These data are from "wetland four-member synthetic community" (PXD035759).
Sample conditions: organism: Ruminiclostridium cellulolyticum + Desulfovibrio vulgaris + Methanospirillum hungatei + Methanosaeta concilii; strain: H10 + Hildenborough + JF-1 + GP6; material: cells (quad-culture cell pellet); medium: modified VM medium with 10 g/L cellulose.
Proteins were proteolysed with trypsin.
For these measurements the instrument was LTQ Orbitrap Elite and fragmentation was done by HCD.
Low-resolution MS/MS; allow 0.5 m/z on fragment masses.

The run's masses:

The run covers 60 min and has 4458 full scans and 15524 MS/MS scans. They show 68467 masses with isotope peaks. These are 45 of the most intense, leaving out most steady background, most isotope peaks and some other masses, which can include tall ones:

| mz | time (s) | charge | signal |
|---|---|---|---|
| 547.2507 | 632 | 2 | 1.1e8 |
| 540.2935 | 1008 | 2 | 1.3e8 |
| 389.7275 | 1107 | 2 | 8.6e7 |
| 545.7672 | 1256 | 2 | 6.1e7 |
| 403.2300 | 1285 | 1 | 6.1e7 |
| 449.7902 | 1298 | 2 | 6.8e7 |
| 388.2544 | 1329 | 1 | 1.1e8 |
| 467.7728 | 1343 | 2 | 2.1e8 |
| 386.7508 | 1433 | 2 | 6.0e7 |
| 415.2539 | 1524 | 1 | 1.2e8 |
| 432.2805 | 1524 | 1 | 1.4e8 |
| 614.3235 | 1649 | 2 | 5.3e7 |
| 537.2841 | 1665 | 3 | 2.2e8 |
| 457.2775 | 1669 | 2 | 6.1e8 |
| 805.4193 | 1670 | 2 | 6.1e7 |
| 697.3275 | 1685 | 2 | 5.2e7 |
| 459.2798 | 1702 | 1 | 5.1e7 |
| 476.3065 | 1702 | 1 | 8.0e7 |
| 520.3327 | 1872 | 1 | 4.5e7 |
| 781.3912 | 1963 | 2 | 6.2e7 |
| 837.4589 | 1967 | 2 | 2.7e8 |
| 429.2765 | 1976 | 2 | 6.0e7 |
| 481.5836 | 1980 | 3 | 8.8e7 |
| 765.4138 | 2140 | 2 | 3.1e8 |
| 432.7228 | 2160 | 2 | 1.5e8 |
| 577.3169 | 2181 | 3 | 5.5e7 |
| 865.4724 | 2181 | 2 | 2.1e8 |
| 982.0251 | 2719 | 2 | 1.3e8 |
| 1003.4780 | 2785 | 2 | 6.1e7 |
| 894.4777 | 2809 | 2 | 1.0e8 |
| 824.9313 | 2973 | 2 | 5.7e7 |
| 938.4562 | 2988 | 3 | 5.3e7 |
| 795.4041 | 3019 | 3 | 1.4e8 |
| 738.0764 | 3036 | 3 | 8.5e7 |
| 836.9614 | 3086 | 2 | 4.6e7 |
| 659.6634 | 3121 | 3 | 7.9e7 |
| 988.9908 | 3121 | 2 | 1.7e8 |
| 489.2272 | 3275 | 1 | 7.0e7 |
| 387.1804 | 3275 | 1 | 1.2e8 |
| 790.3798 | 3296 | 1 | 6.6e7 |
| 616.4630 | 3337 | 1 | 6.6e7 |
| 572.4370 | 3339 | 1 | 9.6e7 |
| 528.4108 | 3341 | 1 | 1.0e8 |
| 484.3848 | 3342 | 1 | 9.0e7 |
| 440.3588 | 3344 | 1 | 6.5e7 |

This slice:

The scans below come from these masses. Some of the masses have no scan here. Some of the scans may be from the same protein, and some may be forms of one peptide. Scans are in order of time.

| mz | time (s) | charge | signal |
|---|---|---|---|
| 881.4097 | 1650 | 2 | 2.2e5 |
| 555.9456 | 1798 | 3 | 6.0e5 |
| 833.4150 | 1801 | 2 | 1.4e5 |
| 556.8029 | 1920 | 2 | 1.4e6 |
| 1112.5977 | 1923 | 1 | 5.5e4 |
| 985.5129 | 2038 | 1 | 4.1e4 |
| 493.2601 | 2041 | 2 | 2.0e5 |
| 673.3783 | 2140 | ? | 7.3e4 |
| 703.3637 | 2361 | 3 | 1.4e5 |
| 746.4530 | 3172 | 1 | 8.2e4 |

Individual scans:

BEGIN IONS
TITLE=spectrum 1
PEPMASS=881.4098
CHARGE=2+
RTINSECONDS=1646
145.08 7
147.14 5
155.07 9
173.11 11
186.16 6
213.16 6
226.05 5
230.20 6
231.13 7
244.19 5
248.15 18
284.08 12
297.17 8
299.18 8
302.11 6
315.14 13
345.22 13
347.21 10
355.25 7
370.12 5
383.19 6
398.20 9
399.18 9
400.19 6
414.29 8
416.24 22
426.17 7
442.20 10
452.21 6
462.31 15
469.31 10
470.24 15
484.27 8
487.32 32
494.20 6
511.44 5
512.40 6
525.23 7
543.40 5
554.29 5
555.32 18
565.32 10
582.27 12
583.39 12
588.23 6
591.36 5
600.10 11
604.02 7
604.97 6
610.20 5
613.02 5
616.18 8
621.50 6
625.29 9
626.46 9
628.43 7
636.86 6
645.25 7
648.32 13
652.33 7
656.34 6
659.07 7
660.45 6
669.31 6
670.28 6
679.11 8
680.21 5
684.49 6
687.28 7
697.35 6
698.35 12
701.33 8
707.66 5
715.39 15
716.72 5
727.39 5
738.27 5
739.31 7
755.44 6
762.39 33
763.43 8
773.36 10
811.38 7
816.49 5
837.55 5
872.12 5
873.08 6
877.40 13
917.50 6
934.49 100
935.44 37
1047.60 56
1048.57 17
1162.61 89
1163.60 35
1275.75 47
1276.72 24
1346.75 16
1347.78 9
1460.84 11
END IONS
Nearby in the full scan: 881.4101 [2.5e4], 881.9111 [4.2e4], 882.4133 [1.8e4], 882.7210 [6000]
Matched peaks:
147.14  y1+
248.15  y2+
347.21  y3+
462.31  y4+
591.36  y5+
648.32  y6+
762.39  y7+
877.40  y8+
934.49  y9+
1047.60  y10+
1162.61  y11+
1275.75  y12+
1346.75  y13+
1460.84  y14+
173.11  b2+
302.11  b3+
416.24  b4+
487.32  b5+
715.39  b7+
230.20  y2-H2O+
231.13  y2-NH3+
917.50  y9-NH3+
155.07  b2-H2O+
284.08  b3-H2O+
398.20  b4-H2O+
399.18  b4-NH3+
469.31  b5-H2O+
470.24  b5-NH3+
582.27  b6-H2O+
697.35  b7-H2O+
698.35  b7-NH3+
811.38  b8-NH3+
145.08  a2+
763.43  y7+ M+1
935.44  y9+ M+1
1048.57  y10+ M+1
1163.60  y11+ M+1
1276.72  y12+ M+1
1347.78  y13+ M+1
Proposed peptide: ATENALDIGDNGEDVTK
Probability correct: 99%
Also possible: -
From: Peptidoglycan-binding domain 1 protein (Ccel_2188, B8I4M6)

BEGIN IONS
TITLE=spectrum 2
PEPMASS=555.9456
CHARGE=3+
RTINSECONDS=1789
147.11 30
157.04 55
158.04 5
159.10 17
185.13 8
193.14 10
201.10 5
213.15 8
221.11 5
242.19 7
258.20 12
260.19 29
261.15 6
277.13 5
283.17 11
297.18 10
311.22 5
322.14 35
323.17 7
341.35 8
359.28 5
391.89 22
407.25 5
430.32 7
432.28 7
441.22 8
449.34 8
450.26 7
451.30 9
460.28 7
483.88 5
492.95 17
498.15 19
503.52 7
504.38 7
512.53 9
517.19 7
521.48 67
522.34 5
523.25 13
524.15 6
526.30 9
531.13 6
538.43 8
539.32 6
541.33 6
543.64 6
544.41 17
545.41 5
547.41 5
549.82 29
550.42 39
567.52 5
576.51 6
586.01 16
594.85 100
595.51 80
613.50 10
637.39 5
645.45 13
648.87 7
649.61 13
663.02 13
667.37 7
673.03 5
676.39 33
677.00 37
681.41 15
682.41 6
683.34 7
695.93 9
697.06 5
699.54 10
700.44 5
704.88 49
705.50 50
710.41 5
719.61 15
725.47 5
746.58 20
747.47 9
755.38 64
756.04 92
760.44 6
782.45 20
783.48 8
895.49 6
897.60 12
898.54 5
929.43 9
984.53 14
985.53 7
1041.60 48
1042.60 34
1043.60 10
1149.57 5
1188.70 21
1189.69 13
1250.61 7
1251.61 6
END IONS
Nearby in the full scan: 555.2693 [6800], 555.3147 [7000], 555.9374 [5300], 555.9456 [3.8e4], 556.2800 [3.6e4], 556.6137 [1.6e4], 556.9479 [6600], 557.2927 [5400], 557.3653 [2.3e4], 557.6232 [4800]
Matched peaks:
147.11  y1+
260.19  y2+
359.28  y3+
430.32  y4+
544.41  y5+
681.41  y6+
782.45  y7+
391.89  y7++
897.60  y8+
449.34  y8++
984.53  y9+
492.95  y9++
1041.60  y10+
521.48  y10++
1188.70  y11+
594.85  y11++
676.39  y12++
451.30  y12+++
704.88  y13++
755.38  y14++
157.04  b2+
258.20  b3+
760.44  b15++
242.19  y2-H2O+
526.30  y5-H2O+
586.01  y11-H2O++
746.58  y14-H2O++
297.18  b4-H2O+
460.28  b5-H2O+
645.45  b13-H2O++
341.35  y6++ or y3-H2O+
545.41  y5+ M+1
783.48  y7+ M+1
898.54  y8+ M+1
1042.60  y10+ M+1
1189.69  y11+ M+1
Proposed peptide: GVTGYFGSDTHNAVLK
Probability correct: 99%
Also possible: -
From: Peptidoglycan-binding domain 1 protein (Ccel_2188, B8I4M6)

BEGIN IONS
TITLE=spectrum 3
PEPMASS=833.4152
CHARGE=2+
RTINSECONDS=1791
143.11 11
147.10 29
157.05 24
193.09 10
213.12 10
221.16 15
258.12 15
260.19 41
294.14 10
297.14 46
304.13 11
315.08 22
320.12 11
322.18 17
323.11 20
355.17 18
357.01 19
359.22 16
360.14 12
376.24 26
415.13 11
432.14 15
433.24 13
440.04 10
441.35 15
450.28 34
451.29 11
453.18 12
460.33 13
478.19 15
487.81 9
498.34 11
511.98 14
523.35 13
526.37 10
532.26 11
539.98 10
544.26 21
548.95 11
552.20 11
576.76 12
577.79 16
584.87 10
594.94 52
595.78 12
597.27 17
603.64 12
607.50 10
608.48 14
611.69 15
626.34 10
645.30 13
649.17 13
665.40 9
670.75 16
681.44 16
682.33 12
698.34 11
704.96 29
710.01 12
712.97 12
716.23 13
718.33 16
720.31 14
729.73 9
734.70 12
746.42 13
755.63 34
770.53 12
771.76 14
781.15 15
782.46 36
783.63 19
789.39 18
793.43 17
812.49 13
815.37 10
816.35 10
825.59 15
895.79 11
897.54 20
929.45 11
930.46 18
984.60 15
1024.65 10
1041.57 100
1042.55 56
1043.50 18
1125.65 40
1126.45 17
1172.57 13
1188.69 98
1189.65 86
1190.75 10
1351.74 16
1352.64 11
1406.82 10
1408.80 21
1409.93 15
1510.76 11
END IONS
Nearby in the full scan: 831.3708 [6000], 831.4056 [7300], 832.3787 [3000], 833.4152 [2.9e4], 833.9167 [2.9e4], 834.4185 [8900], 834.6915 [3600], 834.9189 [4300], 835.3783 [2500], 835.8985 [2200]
Same neutral mass as scan 2, in a different charge state and at about the same time. Recurring here: that scan's y7+, y8+, y9+, y10+, y11+, y11++, y13++ and y14++.
Matched peaks:
147.10  y1+
260.19  y2+
359.22  y3+
544.26  y5+
681.44  y6+
782.46  y7+
897.54  y8+
984.60  y9+
1041.57  y10+
1188.69  y11+
594.94  y11++
1351.74  y12+
1408.80  y13+
704.96  y13++
755.63  y14++
157.05  b2+
258.12  b3+
315.08  b4+
478.19  b5+
1406.82  b14+
526.37  y5-H2O+
297.14  b4-H2O+
460.33  b5-H2O+
450.28  a5+
597.27  a6+
783.63  y7+ M+1
1042.55  y10+ M+1
1189.65  y11+ M+1
1352.64  y12+ M+1
1409.93  y13+ M+1
Proposed peptide: GVTGYFGSDTHNAVLK
Probability correct: 99%
Also possible: -
From: Peptidoglycan-binding domain 1 protein (Ccel_2188, B8I4M6)

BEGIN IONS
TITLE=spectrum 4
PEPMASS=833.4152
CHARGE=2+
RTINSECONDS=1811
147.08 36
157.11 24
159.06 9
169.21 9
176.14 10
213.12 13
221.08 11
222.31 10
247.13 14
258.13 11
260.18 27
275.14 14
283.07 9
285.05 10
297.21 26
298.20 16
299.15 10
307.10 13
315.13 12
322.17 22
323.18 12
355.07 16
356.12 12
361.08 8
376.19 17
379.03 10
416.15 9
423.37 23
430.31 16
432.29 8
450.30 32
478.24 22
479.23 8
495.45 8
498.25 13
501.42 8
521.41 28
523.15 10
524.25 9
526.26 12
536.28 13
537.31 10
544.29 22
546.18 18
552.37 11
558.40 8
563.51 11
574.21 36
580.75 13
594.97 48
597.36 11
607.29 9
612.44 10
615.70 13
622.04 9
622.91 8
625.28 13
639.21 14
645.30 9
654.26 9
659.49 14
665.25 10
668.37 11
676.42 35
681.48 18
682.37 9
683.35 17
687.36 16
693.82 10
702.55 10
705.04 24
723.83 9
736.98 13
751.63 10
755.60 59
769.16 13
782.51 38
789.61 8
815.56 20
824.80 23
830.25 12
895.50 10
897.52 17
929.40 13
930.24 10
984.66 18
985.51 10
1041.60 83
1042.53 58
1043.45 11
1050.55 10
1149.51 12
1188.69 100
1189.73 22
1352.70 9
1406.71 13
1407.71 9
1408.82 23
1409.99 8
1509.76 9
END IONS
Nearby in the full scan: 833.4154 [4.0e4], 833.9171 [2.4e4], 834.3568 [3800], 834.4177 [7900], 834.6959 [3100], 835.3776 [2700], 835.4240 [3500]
The same precursor as scan 3 and at about the same time. Shared peaks include scan 3's y8+, y9+, y10+, y11+, y11++, y13+, y13++ and y14++.
Matched peaks:
147.08  y1+
260.18  y2+
430.31  y4+
544.29  y5+
681.48  y6+
782.51  y7+
897.52  y8+
984.66  y9+
1041.60  y10+
521.41  y10++
1188.69  y11+
594.97  y11++
676.42  y12++
1408.82  y13+
705.04  y13++
1509.76  y14+
755.60  y14++
157.11  b2+
258.13  b3+
315.13  b4+
478.24  b5+
625.28  b6+
1406.71  b14+
297.21  b4-H2O+
607.29  b6-H2O+
450.30  a5+
597.36  a6+
654.26  a7+ or b13++
479.23  b5+ M+1
1042.53  y10+ M+1
1189.73  y11+ M+1
1407.71  b14+ M+1
1409.99  y13+ M+1
Proposed peptide: GVTGYFGSDTHNAVLK
Probability correct: 99%
Also possible: -
From: Peptidoglycan-binding domain 1 protein (Ccel_2188, B8I4M6)

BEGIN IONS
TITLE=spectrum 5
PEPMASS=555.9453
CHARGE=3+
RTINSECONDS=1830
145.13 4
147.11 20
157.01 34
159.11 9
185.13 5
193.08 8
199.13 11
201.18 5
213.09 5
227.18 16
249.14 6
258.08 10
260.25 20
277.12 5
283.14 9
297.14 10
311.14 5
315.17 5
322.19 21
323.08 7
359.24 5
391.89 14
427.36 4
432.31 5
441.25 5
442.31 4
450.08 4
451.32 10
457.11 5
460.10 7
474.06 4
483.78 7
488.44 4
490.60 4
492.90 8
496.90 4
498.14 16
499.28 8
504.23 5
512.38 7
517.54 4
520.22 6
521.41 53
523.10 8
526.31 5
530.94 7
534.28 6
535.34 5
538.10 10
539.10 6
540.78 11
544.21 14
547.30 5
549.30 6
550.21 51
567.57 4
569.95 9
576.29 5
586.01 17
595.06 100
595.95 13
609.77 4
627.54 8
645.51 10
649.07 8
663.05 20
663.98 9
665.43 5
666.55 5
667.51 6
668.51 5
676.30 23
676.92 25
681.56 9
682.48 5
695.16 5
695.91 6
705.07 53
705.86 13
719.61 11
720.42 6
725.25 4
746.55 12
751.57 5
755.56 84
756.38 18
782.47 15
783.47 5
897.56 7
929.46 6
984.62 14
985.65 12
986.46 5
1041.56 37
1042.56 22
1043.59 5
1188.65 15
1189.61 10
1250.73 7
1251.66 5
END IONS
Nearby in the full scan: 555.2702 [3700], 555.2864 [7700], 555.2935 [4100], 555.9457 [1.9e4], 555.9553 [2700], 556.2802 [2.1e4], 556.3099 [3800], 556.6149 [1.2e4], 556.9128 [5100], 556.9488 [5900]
Same precursor as scan 2. The peaks in common include that scan's y10+, y10++, y11+, y11++, y12++, y12+++, y13++ and y14++.
Matched peaks:
147.11  y1+
260.25  y2+
359.24  y3+
681.56  y6+
782.47  y7+
391.89  y7++
897.56  y8+
984.62  y9+
492.90  y9++
1041.56  y10+
521.41  y10++
1188.65  y11+
595.06  y11++
676.30  y12++
451.32  y12+++
705.07  y13++
755.56  y14++
157.01  b2+
258.08  b3+
315.17  b4+
526.31  y5-H2O+
586.01  y11-H2O++
746.55  y14-H2O++
297.14  b4-H2O+
645.51  b13-H2O++
550.21  prec-H2O+++
783.47  y7+ M+1
1042.56  y10+ M+1
1189.61  y11+ M+1
Proposed peptide: GVTGYFGSDTHNAVLK
Probability correct: 99%
Also possible: -
From: Peptidoglycan-binding domain 1 protein (Ccel_2188, B8I4M6)

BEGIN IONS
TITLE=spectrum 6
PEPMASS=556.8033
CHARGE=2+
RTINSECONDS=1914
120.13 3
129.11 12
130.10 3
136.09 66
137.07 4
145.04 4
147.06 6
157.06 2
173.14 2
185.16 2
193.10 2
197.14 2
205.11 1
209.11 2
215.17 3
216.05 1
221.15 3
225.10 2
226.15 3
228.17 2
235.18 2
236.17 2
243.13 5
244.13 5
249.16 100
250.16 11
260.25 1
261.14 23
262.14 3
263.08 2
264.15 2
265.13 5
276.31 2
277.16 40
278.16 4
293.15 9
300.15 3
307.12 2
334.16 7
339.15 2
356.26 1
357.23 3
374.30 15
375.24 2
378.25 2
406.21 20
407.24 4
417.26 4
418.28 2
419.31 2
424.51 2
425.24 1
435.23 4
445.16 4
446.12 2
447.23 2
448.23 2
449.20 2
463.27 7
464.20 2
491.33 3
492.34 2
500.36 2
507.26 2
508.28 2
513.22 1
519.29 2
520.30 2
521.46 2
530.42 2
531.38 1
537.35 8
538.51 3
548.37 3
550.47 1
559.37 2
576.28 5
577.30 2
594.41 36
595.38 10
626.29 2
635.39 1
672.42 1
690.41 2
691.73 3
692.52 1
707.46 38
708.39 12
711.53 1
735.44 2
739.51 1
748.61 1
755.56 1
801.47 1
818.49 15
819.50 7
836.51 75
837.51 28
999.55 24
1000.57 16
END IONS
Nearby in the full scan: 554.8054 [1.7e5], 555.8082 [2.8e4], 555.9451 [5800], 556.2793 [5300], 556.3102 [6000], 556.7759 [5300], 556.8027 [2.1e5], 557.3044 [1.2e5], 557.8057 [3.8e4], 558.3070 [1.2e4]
Matched peaks:
147.06  y1+
261.14  y2+
374.30  y3+
537.35  y4+
594.41  y5+
707.46  y6+
836.51  y7+
999.55  y8+
500.36  y8++
277.16  b2+
406.21  b3+
129.11  y1-H2O+
243.13  y2-H2O+
357.23  y3-NH3+
818.49  y7-H2O+
249.16  a2+
136.09  imm(Y)
375.24  y3+ M+1
407.24  b3+ M+1
538.51  y4+ M+1
595.38  y5+ M+1
708.39  y6+ M+1
837.51  y7+ M+1
1000.57  y8+ M+1
Proposed peptide: LYELGYINK
Probability correct: 99%
Also possible: -
From: Peptidoglycan-binding domain 1 protein (Ccel_2188, B8I4M6)

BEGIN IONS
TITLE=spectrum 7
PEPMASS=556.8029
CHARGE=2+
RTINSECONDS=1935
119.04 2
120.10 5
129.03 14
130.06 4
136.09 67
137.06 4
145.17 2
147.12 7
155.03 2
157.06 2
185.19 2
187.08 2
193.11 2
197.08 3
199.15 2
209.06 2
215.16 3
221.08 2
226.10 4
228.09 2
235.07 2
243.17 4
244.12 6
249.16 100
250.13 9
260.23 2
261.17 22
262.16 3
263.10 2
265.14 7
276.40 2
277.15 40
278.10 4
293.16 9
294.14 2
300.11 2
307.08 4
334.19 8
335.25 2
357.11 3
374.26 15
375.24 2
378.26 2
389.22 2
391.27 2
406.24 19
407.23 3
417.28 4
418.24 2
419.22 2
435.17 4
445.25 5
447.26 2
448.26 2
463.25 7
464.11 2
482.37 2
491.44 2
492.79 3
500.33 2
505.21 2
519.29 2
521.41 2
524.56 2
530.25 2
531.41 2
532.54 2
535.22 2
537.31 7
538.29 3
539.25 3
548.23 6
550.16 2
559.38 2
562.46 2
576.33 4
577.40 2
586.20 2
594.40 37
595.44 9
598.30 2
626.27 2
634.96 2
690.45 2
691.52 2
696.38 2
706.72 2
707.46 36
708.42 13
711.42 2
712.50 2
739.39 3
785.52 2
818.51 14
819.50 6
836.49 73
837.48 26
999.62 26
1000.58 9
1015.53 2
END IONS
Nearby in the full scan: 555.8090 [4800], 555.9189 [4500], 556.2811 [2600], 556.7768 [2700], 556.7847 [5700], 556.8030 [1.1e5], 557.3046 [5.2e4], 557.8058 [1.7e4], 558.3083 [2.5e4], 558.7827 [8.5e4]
The same precursor as scan 6 and at about the same time. Recurring here: scan 6's y2+, y3+, y4+, y5+, y6+, y7+, y8+ and y8++.
Matched peaks:
147.12  y1+
261.17  y2+
374.26  y3+
537.31  y4+
594.40  y5+
707.46  y6+
836.49  y7+
999.62  y8+
500.33  y8++
277.15  b2+
406.24  b3+
576.33  b5+
739.39  b6+
129.03  y1-H2O+
243.17  y2-H2O+
244.12  y2-NH3+
690.45  y6-NH3+
818.51  y7-H2O+
249.16  a2+
378.26  a3+
136.09  imm(Y)
375.24  y3+ M+1
407.23  b3+ M+1
538.29  y4+ M+1
595.44  y5+ M+1
708.42  y6+ M+1
837.48  y7+ M+1
1000.58  y8+ M+1
Proposed peptide: LYELGYINK
Probability correct: 99%
Also possible: -
From: Peptidoglycan-binding domain 1 protein (Ccel_2188, B8I4M6)

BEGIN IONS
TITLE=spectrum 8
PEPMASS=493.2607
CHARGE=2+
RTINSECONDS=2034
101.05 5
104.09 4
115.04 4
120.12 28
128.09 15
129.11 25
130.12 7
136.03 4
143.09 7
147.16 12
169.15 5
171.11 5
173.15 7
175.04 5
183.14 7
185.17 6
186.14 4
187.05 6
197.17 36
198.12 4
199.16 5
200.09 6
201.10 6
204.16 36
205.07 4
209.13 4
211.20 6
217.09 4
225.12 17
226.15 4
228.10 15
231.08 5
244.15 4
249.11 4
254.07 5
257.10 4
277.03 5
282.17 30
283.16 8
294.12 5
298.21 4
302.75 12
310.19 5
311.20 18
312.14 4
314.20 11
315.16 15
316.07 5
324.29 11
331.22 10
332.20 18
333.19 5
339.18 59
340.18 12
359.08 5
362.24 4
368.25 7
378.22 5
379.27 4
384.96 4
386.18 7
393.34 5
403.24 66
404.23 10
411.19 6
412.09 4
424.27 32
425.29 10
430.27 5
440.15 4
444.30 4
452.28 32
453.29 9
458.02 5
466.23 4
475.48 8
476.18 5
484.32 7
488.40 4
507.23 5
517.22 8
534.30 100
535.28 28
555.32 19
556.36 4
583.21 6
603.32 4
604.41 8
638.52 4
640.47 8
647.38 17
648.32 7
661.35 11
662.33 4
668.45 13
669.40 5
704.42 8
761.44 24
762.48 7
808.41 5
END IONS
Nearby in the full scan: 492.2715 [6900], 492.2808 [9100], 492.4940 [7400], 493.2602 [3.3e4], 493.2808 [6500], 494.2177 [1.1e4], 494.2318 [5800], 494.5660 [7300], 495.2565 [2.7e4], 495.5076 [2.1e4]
Matched peaks:
147.16  y1+
204.16  y2+
332.20  y3+
403.24  y4+
534.30  y5+
647.38  y6+
324.29  y6++
704.42  y7+
761.44  y8+
225.12  b2+
282.17  b3+
339.18  b4+
452.28  b5+
129.11  y1-H2O+
314.20  y3-H2O+
315.16  y3-NH3+
517.22  y5-NH3+
197.17  a2+
311.20  a4+
555.32  a6+
104.09  imm(M)
404.23  y4+ M+1
453.29  b5+ M+1
535.28  y5+ M+1
648.32  y6+ M+1
762.48  y8+ M+1
Proposed peptide: [Gln->pyro-Glu]-QIGGLMAQGK
Probability correct: 99%
Also possible: -
From: Serine--tRNA ligase (Ccel_3183, B8I0E7)

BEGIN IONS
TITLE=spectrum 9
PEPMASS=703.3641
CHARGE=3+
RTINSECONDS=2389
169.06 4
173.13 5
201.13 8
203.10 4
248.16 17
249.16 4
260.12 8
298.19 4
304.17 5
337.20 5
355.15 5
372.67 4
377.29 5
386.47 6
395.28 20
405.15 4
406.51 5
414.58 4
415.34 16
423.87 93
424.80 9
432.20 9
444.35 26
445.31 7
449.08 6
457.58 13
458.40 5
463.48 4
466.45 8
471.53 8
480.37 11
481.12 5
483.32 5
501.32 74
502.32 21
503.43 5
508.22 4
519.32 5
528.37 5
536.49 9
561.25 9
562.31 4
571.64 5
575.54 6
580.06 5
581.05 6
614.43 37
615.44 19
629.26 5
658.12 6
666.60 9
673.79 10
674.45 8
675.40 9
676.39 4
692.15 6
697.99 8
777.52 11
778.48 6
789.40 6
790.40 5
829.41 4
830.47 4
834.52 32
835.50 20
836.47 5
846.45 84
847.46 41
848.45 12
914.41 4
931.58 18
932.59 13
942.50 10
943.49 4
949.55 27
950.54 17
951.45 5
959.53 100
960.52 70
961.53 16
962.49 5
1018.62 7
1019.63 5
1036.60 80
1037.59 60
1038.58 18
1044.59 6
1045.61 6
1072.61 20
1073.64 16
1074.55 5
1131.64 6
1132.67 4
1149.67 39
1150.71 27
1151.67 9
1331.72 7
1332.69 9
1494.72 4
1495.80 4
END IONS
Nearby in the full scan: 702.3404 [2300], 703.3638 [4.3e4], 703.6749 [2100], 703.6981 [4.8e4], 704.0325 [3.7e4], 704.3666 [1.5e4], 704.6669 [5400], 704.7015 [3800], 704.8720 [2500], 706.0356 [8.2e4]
Matched peaks:
248.16  y2+
444.35  y4+
501.32  y5+
614.43  y6+
777.52  y7+
834.52  y8+
949.55  y9+
1036.60  y10+
1149.67  y11+
575.54  y11++
304.17  b2+
432.20  b3+
561.25  b4+
675.40  b5+
789.40  b6+
395.28  b6++
846.45  b7+
423.87  b7++
959.53  b8+
480.37  b8++
1072.61  b9+
1331.72  b12+
666.60  b12++
1494.72  b13+
483.32  y5-H2O+
1018.62  y10-H2O+
829.41  b7-NH3+
942.50  b8-NH3+
445.31  y4+ M+1
502.32  y5+ M+1
562.31  b4+ M+1
615.44  y6+ M+1
676.39  b5+ M+1
778.48  y7+ M+1
835.50  y8+ M+1
847.46  b7+ M+1
943.49  b8-NH3+ M+1
950.54  y9+ M+1
960.52  b8+ M+1
1019.63  y10-H2O+ M+1
1037.59  y10+ M+1
1073.64  b9+ M+1
1150.71  y11+ M+1
1495.80  b13+ M+1
Proposed peptide: RFQENNGLISDGYIGPVTK
Probability correct: 99%
Also possible: -
From: Peptidoglycan-binding domain 1 protein (Ccel_2188, B8I4M6)

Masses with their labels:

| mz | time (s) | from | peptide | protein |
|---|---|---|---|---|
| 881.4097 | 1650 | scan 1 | ATENALDIGDNGEDVTK | Peptidoglycan-binding domain 1 protein (B8I4M6) |
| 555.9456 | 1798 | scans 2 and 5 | GVTGYFGSDTHNAVLK | Peptidoglycan-binding domain 1 protein (B8I4M6) |
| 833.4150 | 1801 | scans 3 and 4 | GVTGYFGSDTHNAVLK | Peptidoglycan-binding domain 1 protein (B8I4M6) |
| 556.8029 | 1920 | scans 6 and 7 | LYELGYINK | Peptidoglycan-binding domain 1 protein (B8I4M6) |
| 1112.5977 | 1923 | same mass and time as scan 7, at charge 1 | LYELGYINK | Peptidoglycan-binding domain 1 protein (B8I4M6) |
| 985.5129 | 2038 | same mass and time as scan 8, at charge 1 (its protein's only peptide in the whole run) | [Gln->pyro-Glu]-QIGGLMAQGK | Serine--tRNA ligase (B8I0E7) (rests on one peptide) |
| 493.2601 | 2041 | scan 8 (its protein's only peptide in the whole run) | [Gln->pyro-Glu]-QIGGLMAQGK | Serine--tRNA ligase (B8I0E7) (rests on one peptide) |
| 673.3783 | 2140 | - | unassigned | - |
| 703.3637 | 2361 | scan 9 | RFQENNGLISDGYIGPVTK | Peptidoglycan-binding domain 1 protein (B8I4M6) |
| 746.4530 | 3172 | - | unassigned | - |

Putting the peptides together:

- Scans 1, 2, 3, 4, 5, 6, 7 and 9: 4 peptides of Peptidoglycan-binding domain 1 protein (Ccel_2188, B8I4M6). These scans cover residues 195-203, 289-307, 315-331 and 344-359 of its 549 residues.